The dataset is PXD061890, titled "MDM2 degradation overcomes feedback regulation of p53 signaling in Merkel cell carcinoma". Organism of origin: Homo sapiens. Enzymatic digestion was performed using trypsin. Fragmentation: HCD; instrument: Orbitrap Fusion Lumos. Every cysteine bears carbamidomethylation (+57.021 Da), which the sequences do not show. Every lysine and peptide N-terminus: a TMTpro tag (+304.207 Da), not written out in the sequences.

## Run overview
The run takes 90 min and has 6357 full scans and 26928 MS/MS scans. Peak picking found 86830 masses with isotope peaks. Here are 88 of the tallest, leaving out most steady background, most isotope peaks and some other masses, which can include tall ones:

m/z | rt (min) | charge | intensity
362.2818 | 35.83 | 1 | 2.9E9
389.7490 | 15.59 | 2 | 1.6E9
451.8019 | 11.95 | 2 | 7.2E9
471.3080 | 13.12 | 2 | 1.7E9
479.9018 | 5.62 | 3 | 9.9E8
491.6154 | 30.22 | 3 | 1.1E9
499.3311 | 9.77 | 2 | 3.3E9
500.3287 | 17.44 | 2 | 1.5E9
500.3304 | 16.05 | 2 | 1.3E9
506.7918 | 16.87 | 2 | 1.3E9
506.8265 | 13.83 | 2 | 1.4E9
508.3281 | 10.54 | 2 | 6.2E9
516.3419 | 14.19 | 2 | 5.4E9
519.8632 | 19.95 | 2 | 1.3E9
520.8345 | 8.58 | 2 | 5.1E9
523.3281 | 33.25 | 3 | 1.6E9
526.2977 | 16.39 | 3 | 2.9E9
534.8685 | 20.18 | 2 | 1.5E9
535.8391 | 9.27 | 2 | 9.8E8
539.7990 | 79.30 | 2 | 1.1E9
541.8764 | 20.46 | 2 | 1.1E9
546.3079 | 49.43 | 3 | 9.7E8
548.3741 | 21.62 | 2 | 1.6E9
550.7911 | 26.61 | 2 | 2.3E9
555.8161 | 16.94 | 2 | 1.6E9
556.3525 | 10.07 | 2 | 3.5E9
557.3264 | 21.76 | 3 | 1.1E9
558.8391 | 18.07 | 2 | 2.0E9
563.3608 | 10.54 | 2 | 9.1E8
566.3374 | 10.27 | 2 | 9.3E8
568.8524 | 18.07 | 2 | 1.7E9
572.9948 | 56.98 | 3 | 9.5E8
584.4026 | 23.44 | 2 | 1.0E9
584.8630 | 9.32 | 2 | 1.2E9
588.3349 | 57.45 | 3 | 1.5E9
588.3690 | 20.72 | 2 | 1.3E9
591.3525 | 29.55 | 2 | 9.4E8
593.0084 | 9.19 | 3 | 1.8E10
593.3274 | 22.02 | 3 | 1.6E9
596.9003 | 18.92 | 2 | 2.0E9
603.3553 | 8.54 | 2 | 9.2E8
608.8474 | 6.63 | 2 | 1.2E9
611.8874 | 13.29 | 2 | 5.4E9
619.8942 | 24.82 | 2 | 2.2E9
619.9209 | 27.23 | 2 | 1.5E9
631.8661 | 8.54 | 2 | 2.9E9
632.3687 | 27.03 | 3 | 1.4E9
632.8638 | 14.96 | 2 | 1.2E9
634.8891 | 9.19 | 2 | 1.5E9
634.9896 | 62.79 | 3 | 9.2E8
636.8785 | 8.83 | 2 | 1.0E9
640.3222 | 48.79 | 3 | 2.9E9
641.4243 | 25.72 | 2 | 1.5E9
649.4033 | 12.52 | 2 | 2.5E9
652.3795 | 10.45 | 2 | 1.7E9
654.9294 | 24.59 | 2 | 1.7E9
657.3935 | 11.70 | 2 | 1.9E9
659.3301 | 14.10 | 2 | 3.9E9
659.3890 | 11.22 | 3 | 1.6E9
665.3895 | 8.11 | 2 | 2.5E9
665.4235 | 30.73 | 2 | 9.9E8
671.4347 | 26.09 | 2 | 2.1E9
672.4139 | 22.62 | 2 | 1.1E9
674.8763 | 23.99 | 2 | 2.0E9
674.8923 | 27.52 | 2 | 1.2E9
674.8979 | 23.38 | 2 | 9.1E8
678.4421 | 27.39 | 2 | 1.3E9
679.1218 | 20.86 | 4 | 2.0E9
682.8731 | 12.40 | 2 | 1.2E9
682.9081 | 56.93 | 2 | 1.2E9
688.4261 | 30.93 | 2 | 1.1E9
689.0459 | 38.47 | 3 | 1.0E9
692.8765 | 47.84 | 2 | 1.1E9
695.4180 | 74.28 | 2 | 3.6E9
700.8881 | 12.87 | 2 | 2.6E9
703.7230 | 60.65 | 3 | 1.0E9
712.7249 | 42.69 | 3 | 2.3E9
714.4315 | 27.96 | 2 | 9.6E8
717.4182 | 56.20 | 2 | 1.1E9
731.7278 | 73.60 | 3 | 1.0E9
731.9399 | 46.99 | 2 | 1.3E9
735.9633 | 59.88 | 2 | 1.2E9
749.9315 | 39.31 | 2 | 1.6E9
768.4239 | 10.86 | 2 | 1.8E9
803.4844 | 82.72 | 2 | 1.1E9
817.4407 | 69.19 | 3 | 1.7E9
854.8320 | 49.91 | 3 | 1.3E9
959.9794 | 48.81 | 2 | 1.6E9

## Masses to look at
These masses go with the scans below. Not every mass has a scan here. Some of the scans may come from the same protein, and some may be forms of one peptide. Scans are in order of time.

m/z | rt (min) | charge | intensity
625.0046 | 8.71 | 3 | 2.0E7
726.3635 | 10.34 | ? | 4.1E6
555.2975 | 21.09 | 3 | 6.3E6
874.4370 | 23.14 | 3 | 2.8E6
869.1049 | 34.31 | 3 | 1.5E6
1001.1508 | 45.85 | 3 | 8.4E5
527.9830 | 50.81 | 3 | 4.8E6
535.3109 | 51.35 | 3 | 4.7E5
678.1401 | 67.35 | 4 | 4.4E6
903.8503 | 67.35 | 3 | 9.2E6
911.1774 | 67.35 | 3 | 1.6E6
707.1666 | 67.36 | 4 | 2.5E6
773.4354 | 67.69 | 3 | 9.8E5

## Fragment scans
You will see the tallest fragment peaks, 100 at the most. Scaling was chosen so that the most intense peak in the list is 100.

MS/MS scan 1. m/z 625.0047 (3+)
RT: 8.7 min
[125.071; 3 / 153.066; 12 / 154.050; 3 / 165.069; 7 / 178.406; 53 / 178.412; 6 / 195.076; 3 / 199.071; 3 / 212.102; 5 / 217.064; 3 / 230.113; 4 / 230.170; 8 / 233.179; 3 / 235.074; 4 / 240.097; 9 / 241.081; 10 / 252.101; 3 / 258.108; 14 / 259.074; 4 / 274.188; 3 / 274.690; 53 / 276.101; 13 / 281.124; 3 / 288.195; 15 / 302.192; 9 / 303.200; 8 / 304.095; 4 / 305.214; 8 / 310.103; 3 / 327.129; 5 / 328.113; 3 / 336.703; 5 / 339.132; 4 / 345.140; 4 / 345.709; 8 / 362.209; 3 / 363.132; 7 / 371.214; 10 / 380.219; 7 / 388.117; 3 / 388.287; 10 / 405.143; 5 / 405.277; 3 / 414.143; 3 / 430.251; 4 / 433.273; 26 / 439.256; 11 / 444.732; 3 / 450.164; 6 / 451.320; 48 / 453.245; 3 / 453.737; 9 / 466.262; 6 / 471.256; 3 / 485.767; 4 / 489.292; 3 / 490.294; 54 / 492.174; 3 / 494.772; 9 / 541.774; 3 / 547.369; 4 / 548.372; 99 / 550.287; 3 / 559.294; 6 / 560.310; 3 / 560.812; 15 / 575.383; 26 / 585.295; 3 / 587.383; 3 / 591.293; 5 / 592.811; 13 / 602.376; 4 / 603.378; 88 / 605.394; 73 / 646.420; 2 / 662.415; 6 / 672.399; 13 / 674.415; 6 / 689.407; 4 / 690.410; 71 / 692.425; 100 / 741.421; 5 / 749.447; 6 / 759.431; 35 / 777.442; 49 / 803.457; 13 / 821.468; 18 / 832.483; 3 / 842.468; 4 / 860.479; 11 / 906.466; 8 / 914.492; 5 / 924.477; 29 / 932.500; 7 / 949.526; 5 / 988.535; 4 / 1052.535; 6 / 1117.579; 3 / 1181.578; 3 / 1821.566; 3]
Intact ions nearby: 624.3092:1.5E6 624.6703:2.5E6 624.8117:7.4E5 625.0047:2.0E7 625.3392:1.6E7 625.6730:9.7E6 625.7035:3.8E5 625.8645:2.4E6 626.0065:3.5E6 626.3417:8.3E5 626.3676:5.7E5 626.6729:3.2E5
Top hit: QGISSM(ox)QESGPK
Conf.: confident, 99%
Next best: none found
Source protein: Transcription initiation factor IIE subunit beta (GTF2E2, P29084)
Peaks accounted for:
m/z 692.425: y(4)
m/z 548.372: y(2)
m/z 603.378: b(3)
m/z 605.394: y(3)
m/z 690.410: b(4)
m/z 490.294: b(2)
m/z 274.690: y(2)(2+)
m/z 777.442: b(5)
m/z 451.320: y(1)
m/z 759.431: b(5)-H2O
m/z 924.477: b(6)
m/z 433.273: b(1)
m/z 575.383: a(3)
m/z 821.468: y(5)
m/z 258.108: internal QE
m/z 276.101: internal M(ox)Q
m/z 672.399: b(4)-H2O
m/z 803.457: y(5)-H2O
m/z 860.479: b(6)-CH4SO
m/z 240.097: internal QE-H2O
m/z 305.214: tag ion
m/z 906.466: b(6)-H2O
m/z 303.200: y(3)(2+)
m/z 932.500: y(6)-NH3
m/z 363.132: internal SM(ox)Q
m/z 466.262: y(6)-H2O(2+)
m/z 749.447: a(5)
m/z 662.415: a(4)
m/z 1052.535: b(7)
m/z 450.164: internal SSM(ox)Q
m/z 674.415: y(4)-H2O
m/z 327.129: internal QES-H2O
m/z 949.526: y(6)
m/z 405.143: internal M(ox)QE
m/z 235.074: internal SM(ox)
m/z 988.535: b(7)-CH4SO
m/z 230.113: internal QE-CO
m/z 345.140: internal QES
m/z 217.064: internal SM(ox)-H2O
m/z 587.383: y(3)-H2O
m/z 1181.578: b(8)
m/z 492.174: internal SM(ox)QE
m/z 1117.579: b(8)-CH4SO
m/z 405.277: a(1)

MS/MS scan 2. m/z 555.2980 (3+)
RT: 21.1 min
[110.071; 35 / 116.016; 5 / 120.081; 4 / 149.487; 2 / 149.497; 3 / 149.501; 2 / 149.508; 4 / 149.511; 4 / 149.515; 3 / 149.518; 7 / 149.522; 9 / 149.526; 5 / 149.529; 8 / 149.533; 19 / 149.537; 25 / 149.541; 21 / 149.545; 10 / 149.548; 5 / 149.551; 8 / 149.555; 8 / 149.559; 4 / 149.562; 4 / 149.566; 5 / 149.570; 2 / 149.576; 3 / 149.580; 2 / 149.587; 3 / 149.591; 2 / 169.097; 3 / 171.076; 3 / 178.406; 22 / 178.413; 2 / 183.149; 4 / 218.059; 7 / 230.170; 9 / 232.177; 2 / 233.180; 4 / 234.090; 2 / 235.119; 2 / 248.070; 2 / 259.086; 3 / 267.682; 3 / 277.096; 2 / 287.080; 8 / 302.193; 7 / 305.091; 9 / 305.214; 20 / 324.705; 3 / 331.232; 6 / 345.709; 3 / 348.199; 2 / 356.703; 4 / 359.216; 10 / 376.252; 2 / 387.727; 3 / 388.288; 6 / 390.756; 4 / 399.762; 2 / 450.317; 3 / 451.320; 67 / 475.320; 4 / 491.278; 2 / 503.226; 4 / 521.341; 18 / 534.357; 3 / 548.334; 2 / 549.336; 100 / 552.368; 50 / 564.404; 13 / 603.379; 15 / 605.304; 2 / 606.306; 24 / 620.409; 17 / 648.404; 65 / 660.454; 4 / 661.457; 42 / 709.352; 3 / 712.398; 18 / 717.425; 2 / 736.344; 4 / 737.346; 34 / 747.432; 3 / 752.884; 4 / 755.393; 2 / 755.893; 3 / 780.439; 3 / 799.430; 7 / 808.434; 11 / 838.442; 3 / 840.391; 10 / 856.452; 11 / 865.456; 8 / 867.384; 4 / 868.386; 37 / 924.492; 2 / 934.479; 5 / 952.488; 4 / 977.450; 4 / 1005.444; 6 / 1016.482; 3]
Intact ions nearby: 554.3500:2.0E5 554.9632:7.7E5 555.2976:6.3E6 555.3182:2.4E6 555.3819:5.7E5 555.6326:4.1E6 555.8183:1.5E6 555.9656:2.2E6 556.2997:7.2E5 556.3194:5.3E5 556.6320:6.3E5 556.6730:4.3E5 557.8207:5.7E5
Top hit: PFVCGSCTK
Conf.: confident, 99%
Next best: none found
Source protein: Zinc finger and BTB domain-containing protein 14 (ZBTB14, O43829)
Peaks accounted for:
m/z 549.336: b(2)
m/z 451.320: y(1)
m/z 648.404: b(3)
m/z 552.368: y(2)
m/z 305.214: tag ion
m/z 521.341: a(2)
m/z 712.398: y(3)
m/z 620.409: a(3)
m/z 856.452: y(5)
m/z 808.434: b(4)
m/z 305.091: internal CGS
m/z 287.080: internal CGS-H2O
m/z 865.456: b(5)
m/z 799.430: y(4)
m/z 218.059: internal CG
m/z 934.479: b(6)-H2O
m/z 356.703: y(3)(2+)
m/z 952.488: b(6)
m/z 120.081: imm. F
m/z 780.439: a(4)
m/z 267.682: y(2)-H2O(2+)
m/z 534.357: y(2)-H2O
m/z 838.442: y(5)-H2O
m/z 1016.482: y(6)
m/z 924.492: a(6)
m/z 248.070: internal SC

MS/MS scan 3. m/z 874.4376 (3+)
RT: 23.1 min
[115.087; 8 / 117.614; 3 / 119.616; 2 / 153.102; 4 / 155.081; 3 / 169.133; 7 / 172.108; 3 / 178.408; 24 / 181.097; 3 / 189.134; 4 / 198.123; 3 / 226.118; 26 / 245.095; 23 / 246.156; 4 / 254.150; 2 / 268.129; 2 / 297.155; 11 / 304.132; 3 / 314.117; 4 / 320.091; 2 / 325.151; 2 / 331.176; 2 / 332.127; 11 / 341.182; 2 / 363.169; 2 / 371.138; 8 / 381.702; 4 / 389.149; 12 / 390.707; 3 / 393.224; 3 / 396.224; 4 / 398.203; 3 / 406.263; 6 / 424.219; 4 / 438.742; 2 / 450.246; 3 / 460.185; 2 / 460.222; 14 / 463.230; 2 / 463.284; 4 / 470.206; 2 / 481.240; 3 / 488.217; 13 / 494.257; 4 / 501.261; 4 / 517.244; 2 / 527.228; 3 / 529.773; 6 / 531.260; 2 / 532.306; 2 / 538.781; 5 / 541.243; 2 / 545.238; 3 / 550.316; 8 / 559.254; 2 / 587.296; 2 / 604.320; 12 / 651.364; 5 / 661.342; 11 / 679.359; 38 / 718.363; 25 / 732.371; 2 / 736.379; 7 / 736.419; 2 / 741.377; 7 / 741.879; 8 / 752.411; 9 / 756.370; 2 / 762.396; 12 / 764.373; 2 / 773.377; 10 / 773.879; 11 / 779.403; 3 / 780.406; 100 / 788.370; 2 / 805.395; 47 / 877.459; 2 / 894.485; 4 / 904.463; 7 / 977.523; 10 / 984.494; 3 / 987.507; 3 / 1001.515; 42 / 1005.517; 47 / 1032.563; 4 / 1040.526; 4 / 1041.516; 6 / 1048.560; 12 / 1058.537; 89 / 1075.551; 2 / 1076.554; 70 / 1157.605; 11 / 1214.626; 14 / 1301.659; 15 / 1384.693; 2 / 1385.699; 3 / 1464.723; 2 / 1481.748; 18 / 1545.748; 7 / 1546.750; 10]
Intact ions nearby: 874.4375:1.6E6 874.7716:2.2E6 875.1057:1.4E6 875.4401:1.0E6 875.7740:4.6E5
Top hit: TGSETPQAPM(ox)SGVGPVSGGPGGFGR(me)
Conf.: fairly confident, 85%
Next best: none found
Source protein: Paraspeckle component 1 (PSPC1, Q8WXF1)
Peaks accounted for:
m/z 780.406: b(5)
m/z 1058.537: y(12)
m/z 1076.554: b(8)
m/z 1005.517: b(7)
m/z 805.395: y(9)
m/z 1001.515: y(11)
m/z 679.359: b(4)
m/z 226.118: internal PQ
m/z 718.363: y(8)
m/z 245.095: internal PM(ox)
m/z 1481.748: y(17)-CH4SO
m/z 1301.659: y(15)
m/z 1214.626: y(14)
m/z 488.217: internal PM(ox)SGV
m/z 604.320: y(6)
m/z 762.396: b(5)-H2O
m/z 389.149: internal PM(ox)SG
m/z 1048.560: a(8)
m/z 773.879: y(17)(2+) 13C
m/z 297.155: internal PQA
m/z 1157.605: y(13)
m/z 661.342: y(7)
m/z 332.127: internal PM(ox)S
m/z 773.377: y(17)(2+)
m/z 1546.750: b(13)-NH3
m/z 977.523: a(7)
m/z 752.411: a(5)
m/z 741.879: y(17)-CH4SO(2+) 13C
m/z 550.316: b(3)
m/z 1545.748: y(17)
m/z 741.377: y(17)-CH4SO(2+)
m/z 904.463: y(10)
m/z 529.773: y(12)(2+)
m/z 406.263: b(1)
m/z 1041.516: y(12)-NH3
m/z 651.364: a(4)
m/z 314.117: internal PM(ox)S-H2O
m/z 246.156: y(2)
m/z 501.261: y(11)(2+)
m/z 189.134: y(1)
m/z 1040.526: y(12)-H2O
m/z 463.284: b(2)
m/z 155.081: internal GP
m/z 545.238: internal PM(ox)SGVG
m/z 198.123: internal PQ-CO
m/z 1385.699: y(16)-CH4SO 13C
m/z 172.108: y(1)-NH3
m/z 450.246: y(4)
m/z 987.507: b(7)-H2O
m/z 984.494: y(11)-NH3
m/z 398.203: internal TPQA
m/z 393.224: y(3)
m/z 587.296: y(6)-NH3
m/z 1384.693: y(16)-CH4SO
m/z 341.182: internal GPVS
m/z 541.243: internal PQAPM(ox)
m/z 877.459: b(6)
m/z 788.370: y(9)-NH3
m/z 331.176: y(7)(2+)
m/z 254.150: internal VGP
m/z 532.306: b(3)-H2O
m/z 764.373: y(17)-H2O(2+)

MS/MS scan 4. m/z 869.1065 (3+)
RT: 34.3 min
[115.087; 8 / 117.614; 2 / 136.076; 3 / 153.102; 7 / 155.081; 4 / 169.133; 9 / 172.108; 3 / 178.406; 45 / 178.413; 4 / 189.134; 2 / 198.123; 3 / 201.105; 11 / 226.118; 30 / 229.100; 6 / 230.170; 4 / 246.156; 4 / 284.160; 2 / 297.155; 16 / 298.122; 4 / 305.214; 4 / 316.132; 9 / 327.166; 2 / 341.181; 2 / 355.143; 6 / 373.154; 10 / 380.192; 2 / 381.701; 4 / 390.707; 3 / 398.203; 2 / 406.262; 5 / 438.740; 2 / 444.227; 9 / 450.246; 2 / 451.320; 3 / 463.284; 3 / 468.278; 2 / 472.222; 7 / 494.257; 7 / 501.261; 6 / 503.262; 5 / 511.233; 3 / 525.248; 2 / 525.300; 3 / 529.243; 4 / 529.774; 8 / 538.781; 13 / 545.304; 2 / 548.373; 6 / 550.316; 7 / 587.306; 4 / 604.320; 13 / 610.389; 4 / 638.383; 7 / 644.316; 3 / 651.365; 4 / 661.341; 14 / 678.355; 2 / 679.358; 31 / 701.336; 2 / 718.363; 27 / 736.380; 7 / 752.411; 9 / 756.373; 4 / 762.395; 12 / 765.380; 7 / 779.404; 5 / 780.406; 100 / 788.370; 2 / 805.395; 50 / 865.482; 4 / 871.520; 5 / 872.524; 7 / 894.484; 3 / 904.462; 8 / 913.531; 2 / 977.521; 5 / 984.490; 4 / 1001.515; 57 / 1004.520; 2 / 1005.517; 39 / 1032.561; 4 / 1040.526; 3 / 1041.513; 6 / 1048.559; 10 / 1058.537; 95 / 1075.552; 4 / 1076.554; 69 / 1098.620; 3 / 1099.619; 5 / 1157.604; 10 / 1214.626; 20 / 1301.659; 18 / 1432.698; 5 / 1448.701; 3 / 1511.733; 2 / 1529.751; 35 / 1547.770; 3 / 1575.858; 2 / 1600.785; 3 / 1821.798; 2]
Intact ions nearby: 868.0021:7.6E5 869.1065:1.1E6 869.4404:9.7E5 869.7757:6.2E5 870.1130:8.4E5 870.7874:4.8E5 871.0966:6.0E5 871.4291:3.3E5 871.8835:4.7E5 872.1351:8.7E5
Against scan 3, this peptide measures about 15.99 Da lighter. Shared peaks include scan 3's y(10), y(11), y(11)(2+), y(12), y(12)(2+), y(13), y(14) and y(15). Moved by the same mass, divided by the ion's charge: scan 3's y(17) to 1529.751, y(17)(2+) to 765.380.
Top hit: TGSETPQAPMSGVGPVSGGPGGFGR(me)
Conf.: fairly confident, 90%
Next best: none found
Source protein: Paraspeckle component 1 (PSPC1, Q8WXF1)
Peaks accounted for:
m/z 780.406: b(5)
m/z 1058.537: y(12)
m/z 1076.554: b(8)
m/z 1001.515: y(11)
m/z 805.395: y(9)
m/z 1005.517: b(7)
m/z 1529.751: y(17)
m/z 679.358: b(4)
m/z 226.118: internal PQ
m/z 718.363: y(8)
m/z 1214.626: y(14)
m/z 1301.659: y(15)
m/z 297.155: internal PQA
m/z 661.341: y(7)
m/z 604.320: y(6)
m/z 762.395: b(5)-H2O
m/z 201.105: internal PM-CO
m/z 1157.604: y(13)
m/z 373.154: internal PMSG
m/z 1048.559: a(8)
m/z 752.411: a(5)
m/z 316.132: internal PMS
m/z 529.774: y(12)(2+)
m/z 904.462: y(10)
m/z 472.222: internal PMSGV
m/z 765.380: y(17)(2+)
m/z 550.316: b(3)
m/z 501.261: y(11)(2+)
m/z 229.100: internal PM
m/z 1041.513: y(12)-NH3
m/z 977.521: a(7)
m/z 406.262: b(1)
m/z 1432.698: y(16)
m/z 155.081: internal GP
m/z 529.243: internal PMSGVG
m/z 984.490: y(11)-NH3
m/z 305.214: tag ion
m/z 756.373: y(17)-H2O(2+)
m/z 246.156: y(2)
m/z 298.122: internal PMS-H2O
m/z 651.365: a(4)
m/z 644.316: y(7)-NH3
m/z 1448.701: b(12)
m/z 1547.770: b(13)
m/z 1600.785: y(18)
m/z 463.284: b(2)
m/z 198.123: internal PQ-CO
m/z 172.108: y(1)-NH3
m/z 1040.526: y(12)-H2O
m/z 341.181: internal GPVS
m/z 398.203: internal TPQA
m/z 1511.733: y(17)-H2O
m/z 189.134: y(1)
m/z 327.166: internal TPQ
m/z 525.248: internal PQAPM
m/z 450.246: y(4)
m/z 788.370: y(9)-NH3
m/z 701.336: y(8)-NH3
m/z 284.160: internal PVS

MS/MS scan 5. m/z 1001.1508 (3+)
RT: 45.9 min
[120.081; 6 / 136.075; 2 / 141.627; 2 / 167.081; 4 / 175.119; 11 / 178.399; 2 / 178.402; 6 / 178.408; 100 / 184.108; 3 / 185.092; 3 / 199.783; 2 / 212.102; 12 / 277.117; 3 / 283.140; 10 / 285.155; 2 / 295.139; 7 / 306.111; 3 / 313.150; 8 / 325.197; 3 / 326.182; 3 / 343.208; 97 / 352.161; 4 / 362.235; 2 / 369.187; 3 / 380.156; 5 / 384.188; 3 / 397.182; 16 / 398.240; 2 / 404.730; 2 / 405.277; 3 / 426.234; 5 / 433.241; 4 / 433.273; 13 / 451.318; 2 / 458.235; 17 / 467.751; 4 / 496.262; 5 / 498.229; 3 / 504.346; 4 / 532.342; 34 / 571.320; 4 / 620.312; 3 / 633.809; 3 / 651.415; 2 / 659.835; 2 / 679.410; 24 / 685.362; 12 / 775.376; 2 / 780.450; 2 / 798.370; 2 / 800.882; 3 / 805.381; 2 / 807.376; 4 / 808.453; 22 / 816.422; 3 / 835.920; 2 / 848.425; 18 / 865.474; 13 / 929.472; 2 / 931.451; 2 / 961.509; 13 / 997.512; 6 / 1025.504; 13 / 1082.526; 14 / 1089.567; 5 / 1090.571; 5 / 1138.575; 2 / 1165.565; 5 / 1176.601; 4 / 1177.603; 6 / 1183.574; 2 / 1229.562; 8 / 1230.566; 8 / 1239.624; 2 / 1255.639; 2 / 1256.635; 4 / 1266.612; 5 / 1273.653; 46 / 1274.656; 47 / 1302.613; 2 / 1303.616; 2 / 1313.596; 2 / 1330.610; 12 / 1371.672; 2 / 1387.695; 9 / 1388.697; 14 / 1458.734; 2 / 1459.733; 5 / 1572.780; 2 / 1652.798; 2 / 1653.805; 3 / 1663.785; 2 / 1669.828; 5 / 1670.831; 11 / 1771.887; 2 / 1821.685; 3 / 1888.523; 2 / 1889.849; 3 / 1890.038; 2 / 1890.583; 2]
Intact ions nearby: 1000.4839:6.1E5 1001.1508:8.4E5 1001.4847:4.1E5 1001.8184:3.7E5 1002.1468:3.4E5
Top hit: GAVFEGCGM(ox)TPNANPSQIYNIDPAR isolated at M+2
Conf.: confident, 99%
Next best: none found
Source protein: Serine--tRNA ligase, mitochondrial (SARS2, Q9NP81)
Peaks accounted for:
m/z 343.208: y(3)
m/z 1274.656: y(11) 13C
m/z 1273.653: y(11)
m/z 532.342: b(3)
m/z 679.410: b(4)
m/z 808.453: b(5)
m/z 848.425: y(7)
m/z 458.235: y(4)
m/z 397.182: internal PNAN
m/z 1388.697: y(12) 13C
m/z 1082.526: b(8)
m/z 1025.504: b(7)
m/z 961.509: y(8)
m/z 865.474: b(6)
m/z 433.273: b(2)
m/z 212.102: internal PN
m/z 685.362: y(6)
m/z 1330.610: b(10)
m/z 1670.831: y(15) 13C
m/z 175.119: y(1)
m/z 283.140: internal PNA
m/z 1387.695: y(12)
m/z 313.150: internal TPN
m/z 1230.566: b(9) 13C
m/z 1229.562: b(9)
m/z 295.139: internal TPN-H2O
m/z 1177.603: y(10) 13C
m/z 120.081: imm. F
m/z 997.512: a(7)
m/z 1669.828: y(15)
m/z 1090.571: y(9) 13C
m/z 1165.565: b(9)-CH4SO
m/z 1089.567: y(9)
m/z 426.234: internal PSQI
m/z 1266.612: b(10)-CH4SO
m/z 1459.733: y(13) 13C
m/z 1176.601: y(10)
m/z 504.346: a(3)
m/z 167.081: internal PS-H2O
m/z 1256.635: y(11)-NH3
m/z 571.320: y(5)
m/z 326.182: y(3)-NH3
m/z 184.108: internal PN-CO
m/z 306.111: internal GM(ox)T
m/z 277.117: internal FE
m/z 1653.805: y(15)-NH3 13C
m/z 325.197: y(3)-H2O
m/z 405.277: a(2)
m/z 384.188: internal TPNA
m/z 185.092: internal PS
m/z 362.235: b(1)
m/z 1303.616: a(10) 13C
m/z 1652.798: y(15)-NH3
m/z 1458.734: y(13)
m/z 1302.613: a(10)
m/z 1572.780: y(14)
m/z 1255.639: y(11)-H2O
m/z 651.415: a(4)
m/z 136.075: imm. Y

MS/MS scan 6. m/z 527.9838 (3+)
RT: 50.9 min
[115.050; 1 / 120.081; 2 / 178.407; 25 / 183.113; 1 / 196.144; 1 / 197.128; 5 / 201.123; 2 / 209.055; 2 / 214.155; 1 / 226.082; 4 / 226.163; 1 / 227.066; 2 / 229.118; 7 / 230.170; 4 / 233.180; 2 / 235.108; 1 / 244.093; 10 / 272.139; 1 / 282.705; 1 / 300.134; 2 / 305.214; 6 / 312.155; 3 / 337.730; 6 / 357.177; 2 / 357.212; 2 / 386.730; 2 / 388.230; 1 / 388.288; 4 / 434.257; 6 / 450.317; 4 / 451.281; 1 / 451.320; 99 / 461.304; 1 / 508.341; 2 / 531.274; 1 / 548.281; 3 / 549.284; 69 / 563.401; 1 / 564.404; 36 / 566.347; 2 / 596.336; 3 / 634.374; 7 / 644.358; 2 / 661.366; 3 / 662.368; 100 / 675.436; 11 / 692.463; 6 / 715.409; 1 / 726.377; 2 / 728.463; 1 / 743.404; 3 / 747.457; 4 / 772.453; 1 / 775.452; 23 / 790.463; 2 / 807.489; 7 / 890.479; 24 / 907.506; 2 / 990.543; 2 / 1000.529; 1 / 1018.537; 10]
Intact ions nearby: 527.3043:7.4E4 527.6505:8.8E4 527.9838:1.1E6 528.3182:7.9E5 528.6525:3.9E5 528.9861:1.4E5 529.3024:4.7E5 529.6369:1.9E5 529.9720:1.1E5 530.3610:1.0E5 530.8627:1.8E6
Top hit: EDLLDQLK
Conf.: confident, 99%
Next best: none found
Source protein: NF-kappa-B-repressing factor (NKRF, O15226)
Peaks accounted for:
m/z 662.368: b(3)
m/z 451.320: y(1)
m/z 549.284: b(2)
m/z 564.404: y(2)
m/z 890.479: b(5)
m/z 775.452: b(4)
m/z 675.436: y(3)-NH3
m/z 244.093: internal DQ
m/z 1018.537: b(6)
m/z 807.489: y(4)
m/z 229.118: internal DL
m/z 634.374: a(3)
m/z 692.463: y(3)
m/z 434.257: b(1)
m/z 305.214: tag ion
m/z 747.457: a(4)
m/z 790.463: y(4)-NH3
m/z 644.358: b(3)-H2O
m/z 990.543: a(6)
m/z 357.177: internal LDQ
m/z 201.123: internal DL-CO
m/z 226.163: y(1)(2+)
m/z 531.274: b(2)-H2O
m/z 1000.529: b(6)-H2O
m/z 282.705: y(2)(2+)

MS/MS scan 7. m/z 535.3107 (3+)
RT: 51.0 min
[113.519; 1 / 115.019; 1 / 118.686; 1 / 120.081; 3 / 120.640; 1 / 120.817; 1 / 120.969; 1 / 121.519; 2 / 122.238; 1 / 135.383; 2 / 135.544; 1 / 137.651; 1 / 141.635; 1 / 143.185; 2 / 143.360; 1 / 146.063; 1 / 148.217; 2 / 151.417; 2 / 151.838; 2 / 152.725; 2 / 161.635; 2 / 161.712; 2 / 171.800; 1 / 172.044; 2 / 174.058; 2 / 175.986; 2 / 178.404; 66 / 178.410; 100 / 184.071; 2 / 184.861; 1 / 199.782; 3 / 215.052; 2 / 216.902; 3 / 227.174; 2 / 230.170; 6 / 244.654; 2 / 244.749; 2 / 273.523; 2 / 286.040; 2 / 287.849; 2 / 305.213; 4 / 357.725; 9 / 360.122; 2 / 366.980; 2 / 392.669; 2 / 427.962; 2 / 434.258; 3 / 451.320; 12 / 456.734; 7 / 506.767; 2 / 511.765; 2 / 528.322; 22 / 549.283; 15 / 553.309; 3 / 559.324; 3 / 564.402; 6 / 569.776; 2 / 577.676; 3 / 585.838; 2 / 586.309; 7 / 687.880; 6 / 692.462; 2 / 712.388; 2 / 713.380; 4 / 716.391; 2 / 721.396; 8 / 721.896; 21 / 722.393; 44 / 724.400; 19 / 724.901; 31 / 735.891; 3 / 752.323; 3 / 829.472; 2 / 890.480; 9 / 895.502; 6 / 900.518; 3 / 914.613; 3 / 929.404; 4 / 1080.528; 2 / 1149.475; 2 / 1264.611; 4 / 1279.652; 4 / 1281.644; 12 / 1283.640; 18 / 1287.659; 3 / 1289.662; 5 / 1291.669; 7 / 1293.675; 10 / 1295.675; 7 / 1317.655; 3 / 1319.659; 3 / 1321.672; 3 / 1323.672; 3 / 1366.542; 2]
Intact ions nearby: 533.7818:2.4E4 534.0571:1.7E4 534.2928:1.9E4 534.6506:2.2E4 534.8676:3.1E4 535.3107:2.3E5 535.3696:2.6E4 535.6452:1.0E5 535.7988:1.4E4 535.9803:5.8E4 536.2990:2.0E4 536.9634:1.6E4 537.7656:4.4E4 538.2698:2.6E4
Top hit: EDLLDQLK, carrying a sodium ion in place of a proton (+21.982 Da) at an undetermined site
Conf.: tentative, 40%
Next best: none found
Source protein: NF-kappa-B-repressing factor (NKRF, O15226), if the peptide is right
Peaks accounted for:
m/z 528.322: y(6)(2+)
m/z 549.283: b(2)
m/z 451.320: y(1)
m/z 564.402: y(2)
m/z 305.213: tag ion
m/z 434.258: b(1)
m/z 692.462: y(3)
m/z 585.838: y(7)(2+)
m/z 829.472: y(4)

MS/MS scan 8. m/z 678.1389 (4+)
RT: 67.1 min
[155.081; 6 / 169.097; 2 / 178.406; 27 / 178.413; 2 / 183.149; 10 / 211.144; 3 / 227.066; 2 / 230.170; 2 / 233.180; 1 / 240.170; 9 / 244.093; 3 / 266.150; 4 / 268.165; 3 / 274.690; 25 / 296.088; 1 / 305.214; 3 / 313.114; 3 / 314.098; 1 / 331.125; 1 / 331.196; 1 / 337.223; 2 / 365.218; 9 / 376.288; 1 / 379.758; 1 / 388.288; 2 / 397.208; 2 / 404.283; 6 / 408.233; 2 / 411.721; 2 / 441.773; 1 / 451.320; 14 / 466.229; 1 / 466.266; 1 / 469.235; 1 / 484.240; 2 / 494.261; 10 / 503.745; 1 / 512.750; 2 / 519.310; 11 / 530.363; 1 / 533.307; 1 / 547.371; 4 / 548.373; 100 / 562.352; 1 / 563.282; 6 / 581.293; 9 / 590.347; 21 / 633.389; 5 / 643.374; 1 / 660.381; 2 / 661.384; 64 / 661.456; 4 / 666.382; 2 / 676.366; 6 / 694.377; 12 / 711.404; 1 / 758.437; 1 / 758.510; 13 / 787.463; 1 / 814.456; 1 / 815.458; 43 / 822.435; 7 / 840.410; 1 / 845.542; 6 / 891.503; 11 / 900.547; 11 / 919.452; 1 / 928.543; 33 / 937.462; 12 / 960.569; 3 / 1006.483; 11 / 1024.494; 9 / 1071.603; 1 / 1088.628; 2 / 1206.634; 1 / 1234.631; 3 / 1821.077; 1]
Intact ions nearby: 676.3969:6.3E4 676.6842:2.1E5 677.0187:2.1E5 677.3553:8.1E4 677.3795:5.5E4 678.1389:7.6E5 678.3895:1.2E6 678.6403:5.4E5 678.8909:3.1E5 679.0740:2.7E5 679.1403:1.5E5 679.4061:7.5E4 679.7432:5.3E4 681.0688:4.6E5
Top hit: VDAAPGIPPAVESIQDSPLPK
Conf.: confident, 99%
Next best: none found
Source protein: Tubulin-specific chaperone C (TBCC, Q15814)
Peaks accounted for:
m/z 548.373: y(2)
m/z 661.384: b(4)
m/z 815.458: b(6)
m/z 928.543: b(7)
m/z 274.690: y(2)(2+)
m/z 590.347: b(3)
m/z 451.320: y(1)
m/z 758.510: y(4)
m/z 900.547: a(7)
m/z 519.310: b(2)
m/z 891.503: y(14)(2+)
m/z 494.261: internal PPAVE
m/z 183.149: internal IP-CO
m/z 581.293: internal PPAVES
m/z 365.218: internal PGIP
m/z 404.283: b(1)
m/z 155.081: internal PG
m/z 845.542: y(5)
m/z 633.389: a(4)
m/z 661.456: y(3)
m/z 266.150: internal PPA
m/z 960.569: y(6)
m/z 244.093: internal QD
m/z 268.165: internal PGI
m/z 313.114: internal QDS-H2O
m/z 305.214: tag ion
m/z 211.144: internal IP
m/z 397.208: internal PAVE
m/z 1088.628: y(7)
m/z 484.240: internal PAVES
m/z 169.097: internal AP
m/z 376.288: a(1)
m/z 643.374: b(4)-H2O
m/z 758.437: b(5)
m/z 379.758: y(4)(2+)
m/z 787.463: a(6)
m/z 562.352: a(3)
m/z 1071.603: y(7)-NH3
m/z 331.125: internal QDS
m/z 530.363: y(2)-H2O
m/z 533.307: internal PGIPPA

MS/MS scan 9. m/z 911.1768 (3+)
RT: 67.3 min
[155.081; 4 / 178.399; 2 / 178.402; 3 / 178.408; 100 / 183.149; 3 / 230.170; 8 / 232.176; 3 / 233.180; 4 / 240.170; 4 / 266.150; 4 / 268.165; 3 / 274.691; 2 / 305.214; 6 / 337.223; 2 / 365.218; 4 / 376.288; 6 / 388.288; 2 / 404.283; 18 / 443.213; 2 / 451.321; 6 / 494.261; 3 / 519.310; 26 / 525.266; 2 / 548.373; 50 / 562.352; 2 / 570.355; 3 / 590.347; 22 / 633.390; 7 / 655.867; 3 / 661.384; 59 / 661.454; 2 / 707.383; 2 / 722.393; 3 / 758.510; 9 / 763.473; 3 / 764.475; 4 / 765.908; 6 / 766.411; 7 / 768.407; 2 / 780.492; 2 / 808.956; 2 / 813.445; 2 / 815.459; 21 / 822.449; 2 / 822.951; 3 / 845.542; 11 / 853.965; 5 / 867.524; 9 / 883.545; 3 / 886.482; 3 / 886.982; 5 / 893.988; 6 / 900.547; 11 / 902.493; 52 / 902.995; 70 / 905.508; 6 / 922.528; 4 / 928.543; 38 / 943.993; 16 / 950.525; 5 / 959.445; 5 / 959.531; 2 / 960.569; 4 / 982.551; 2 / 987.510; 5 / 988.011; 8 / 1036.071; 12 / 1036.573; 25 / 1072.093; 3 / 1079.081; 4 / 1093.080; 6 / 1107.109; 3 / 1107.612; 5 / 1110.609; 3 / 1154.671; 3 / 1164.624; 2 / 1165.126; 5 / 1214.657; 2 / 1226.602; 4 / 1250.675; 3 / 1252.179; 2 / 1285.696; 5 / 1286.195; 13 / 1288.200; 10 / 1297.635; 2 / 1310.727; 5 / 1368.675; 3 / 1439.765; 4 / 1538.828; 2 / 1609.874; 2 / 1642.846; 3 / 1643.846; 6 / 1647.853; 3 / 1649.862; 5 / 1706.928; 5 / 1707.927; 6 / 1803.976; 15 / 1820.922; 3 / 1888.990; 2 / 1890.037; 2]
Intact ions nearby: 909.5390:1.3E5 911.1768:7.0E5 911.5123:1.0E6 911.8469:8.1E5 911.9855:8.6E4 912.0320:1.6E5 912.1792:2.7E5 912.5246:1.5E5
Top hit: no peptide assigned

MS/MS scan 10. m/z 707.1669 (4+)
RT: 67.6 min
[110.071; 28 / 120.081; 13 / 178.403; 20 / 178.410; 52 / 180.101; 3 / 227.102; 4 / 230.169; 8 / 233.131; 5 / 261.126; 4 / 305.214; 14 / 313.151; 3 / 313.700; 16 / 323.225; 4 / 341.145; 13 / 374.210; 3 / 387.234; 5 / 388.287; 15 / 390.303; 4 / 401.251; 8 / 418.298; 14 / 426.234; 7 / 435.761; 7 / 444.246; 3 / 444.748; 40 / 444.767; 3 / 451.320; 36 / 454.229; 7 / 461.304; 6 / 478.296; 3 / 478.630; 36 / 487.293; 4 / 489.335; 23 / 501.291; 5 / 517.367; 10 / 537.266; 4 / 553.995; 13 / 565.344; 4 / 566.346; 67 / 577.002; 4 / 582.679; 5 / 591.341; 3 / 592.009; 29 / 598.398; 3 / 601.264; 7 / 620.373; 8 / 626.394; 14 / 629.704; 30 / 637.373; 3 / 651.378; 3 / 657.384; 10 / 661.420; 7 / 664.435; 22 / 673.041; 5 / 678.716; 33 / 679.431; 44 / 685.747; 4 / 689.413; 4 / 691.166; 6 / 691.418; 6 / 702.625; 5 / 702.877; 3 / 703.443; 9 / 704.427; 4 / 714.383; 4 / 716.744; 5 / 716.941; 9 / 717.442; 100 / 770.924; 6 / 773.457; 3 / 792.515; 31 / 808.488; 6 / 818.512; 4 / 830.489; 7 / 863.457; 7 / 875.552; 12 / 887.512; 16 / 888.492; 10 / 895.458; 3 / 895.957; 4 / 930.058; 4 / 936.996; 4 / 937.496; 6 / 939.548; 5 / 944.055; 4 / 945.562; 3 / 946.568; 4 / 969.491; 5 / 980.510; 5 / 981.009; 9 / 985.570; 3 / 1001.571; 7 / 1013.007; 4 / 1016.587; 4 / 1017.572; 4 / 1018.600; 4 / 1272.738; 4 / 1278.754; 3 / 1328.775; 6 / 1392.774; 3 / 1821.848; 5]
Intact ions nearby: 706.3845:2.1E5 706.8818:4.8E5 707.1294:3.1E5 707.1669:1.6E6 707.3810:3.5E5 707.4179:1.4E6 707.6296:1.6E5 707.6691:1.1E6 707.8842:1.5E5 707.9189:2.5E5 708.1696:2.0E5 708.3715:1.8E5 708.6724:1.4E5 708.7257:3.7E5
Top hit: IAHFDLKPENIM(ox)LLDK
Conf.: confident, 99%
Next best: none found
Source protein: Death-associated protein kinase 2 (DAPK2, Q9UIK4) (or a close relative)
Peaks accounted for:
m/z 717.442: b(7)(2+)
m/z 566.346: y(2)
m/z 679.431: y(3)
m/z 444.748: b(5)(2+)
m/z 478.630: b(7)(3+)
m/z 451.320: y(1)
m/z 678.716: b(12)(3+)
m/z 792.515: y(4)
m/z 629.704: b(11)(3+)
m/z 592.009: b(10)(3+)
m/z 110.071: imm. H
m/z 489.335: b(2)
m/z 313.700: b(3)(2+)
m/z 887.512: b(10)(2+)
m/z 418.298: b(1)
m/z 626.394: b(3)
m/z 305.214: tag ion
m/z 120.081: imm. F
m/z 341.145: internal PEN
m/z 553.995: b(9)(3+)
m/z 875.552: y(5)-CH4SO
m/z 888.492: b(5)
m/z 661.420: y(3)-H2O
m/z 1001.571: b(6)
m/z 830.489: b(9)(2+)
m/z 454.229: internal PENI
m/z 601.264: internal PENIM(ox)
m/z 808.488: internal FDLK
m/z 691.418: prec-CH4SO(4+) 13C
m/z 691.166: prec-CH4SO(4+)
m/z 1328.775: y(9)-CH4SO
m/z 939.548: y(5)
m/z 233.131: internal IM(ox)-CO
m/z 387.234: b(4)(2+)
m/z 501.291: b(6)(2+)
m/z 944.055: b(11)(2+)
m/z 487.293: internal IM(ox)LL
m/z 1017.572: b(12)(2+)
m/z 261.126: internal IM(ox)
m/z 227.102: internal PE
m/z 390.303: a(1)
m/z 598.398: a(3)
m/z 1392.774: y(9)
m/z 773.457: b(4)
m/z 374.210: internal IM(ox)L

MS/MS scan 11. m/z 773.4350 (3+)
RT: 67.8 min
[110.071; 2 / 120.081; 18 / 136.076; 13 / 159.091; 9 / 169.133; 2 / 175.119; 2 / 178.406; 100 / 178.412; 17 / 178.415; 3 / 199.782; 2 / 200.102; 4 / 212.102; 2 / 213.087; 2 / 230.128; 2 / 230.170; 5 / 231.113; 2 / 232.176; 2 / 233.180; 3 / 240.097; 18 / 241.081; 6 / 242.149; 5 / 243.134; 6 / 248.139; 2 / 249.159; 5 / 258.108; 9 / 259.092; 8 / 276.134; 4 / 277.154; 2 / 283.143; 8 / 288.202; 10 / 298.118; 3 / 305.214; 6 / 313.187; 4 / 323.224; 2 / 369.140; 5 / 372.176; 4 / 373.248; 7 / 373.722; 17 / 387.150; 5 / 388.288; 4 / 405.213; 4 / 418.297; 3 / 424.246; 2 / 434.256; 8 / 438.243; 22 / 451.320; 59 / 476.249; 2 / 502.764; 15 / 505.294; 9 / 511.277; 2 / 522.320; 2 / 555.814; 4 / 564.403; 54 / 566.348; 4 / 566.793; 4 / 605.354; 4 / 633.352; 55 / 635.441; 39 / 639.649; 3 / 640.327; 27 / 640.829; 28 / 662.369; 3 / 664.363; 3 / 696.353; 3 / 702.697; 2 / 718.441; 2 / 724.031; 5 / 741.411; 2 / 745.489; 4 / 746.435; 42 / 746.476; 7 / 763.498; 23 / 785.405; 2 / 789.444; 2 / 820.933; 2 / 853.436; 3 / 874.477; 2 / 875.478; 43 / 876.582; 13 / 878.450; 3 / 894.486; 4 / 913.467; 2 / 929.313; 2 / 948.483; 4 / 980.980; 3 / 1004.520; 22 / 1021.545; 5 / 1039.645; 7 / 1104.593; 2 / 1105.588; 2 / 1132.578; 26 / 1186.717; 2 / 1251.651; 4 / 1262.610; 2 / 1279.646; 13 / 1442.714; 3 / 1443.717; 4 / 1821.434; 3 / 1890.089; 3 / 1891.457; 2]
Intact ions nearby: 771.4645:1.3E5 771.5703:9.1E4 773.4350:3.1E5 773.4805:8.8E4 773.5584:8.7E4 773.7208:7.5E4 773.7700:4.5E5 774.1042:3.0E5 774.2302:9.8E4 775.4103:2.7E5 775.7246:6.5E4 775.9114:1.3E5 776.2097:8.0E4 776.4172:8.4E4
Top hit: EAQLEEQFYLQALK
Conf.: confident, 99%
Next best: none found
Source protein: Serine--tRNA ligase, mitochondrial (SARS2, Q9NP81)
Peaks accounted for:
m/z 451.320: y(1)
m/z 633.352: b(3)
m/z 564.403: y(2)
m/z 875.478: b(5)
m/z 746.435: b(4)
m/z 635.441: y(3)
m/z 1132.578: b(7)
m/z 763.498: y(4)
m/z 1004.520: b(6)
m/z 240.097: internal EQ-H2O
m/z 120.081: imm. F
m/z 136.076: imm. Y
m/z 876.582: y(5)
m/z 1279.646: b(8)
m/z 505.294: b(2)
m/z 258.108: internal EQ
m/z 434.256: b(1)
m/z 259.092: internal EE
m/z 746.476: y(4)-NH3
m/z 1039.645: y(6)
m/z 243.134: internal LE
m/z 305.214: tag ion
m/z 241.081: internal EE-H2O
m/z 242.149: internal QL
m/z 249.159: internal YL-CO
m/z 387.150: internal EEQ
m/z 369.140: internal EEQ-H2O
m/z 745.489: y(4)-H2O
m/z 313.187: internal AQL
m/z 200.102: internal AQ
m/z 405.213: internal YLQ
m/z 605.354: a(3)
m/z 1251.651: a(8)
m/z 276.134: internal QF
m/z 372.176: internal LEE
m/z 1443.717: b(9) 13C
m/z 1442.714: b(9)
m/z 718.441: a(4)
m/z 476.249: internal YLQA
m/z 1186.717: y(7)
m/z 277.154: internal YL
m/z 248.139: internal QF-CO
m/z 1262.610: b(8)-NH3

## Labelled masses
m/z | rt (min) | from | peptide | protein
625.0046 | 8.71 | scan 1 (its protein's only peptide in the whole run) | QGISSM(ox)QESGPK | GTF2E2 (rests on one peptide)
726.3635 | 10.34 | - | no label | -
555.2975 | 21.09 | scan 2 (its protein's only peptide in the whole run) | PFVCGSCTK | ZBTB14 (rests on one peptide)
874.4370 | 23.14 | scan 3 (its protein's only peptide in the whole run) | TGSETPQAPM(ox)SGVGPVSGGPGGFGR(me) | PSPC1 (rests on one peptide)
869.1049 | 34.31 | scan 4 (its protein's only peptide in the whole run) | TGSETPQAPMSGVGPVSGGPGGFGR(me) | PSPC1 (rests on one peptide)
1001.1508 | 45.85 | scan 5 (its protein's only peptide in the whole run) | GAVFEGCGM(ox)TPNANPSQIYNIDPAR isolated at M+2 | SARS2 (rests on one peptide)
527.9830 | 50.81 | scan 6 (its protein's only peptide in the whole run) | EDLLDQLK | NKRF (rests on one peptide)
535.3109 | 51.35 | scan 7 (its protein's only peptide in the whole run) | EDLLDQLK with a sodium ion in place of a proton (+21.982 Da) (unlocalised) (only a guess) | NKRF, if the peptide is right (rests on one peptide)
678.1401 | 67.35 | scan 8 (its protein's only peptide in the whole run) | VDAAPGIPPAVESIQDSPLPK | TBCC (rests on one peptide)
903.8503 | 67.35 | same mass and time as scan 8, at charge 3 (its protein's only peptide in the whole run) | VDAAPGIPPAVESIQDSPLPK | TBCC (rests on one peptide)
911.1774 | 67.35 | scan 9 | no label | -
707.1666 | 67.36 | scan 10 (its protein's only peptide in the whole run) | IAHFDLKPENIM(ox)LLDK | DAPK2 (or a close relative) (rests on one peptide)
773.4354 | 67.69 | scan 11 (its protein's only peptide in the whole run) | EAQLEEQFYLQALK | SARS2 (rests on one peptide)

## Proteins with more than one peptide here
- Scans 5 and 11: 2 peptides of Serine--tRNA ligase, mitochondrial (SARS2, Q9NP81). These scans cover residues 156-169 and 266-290 of its 518 residues.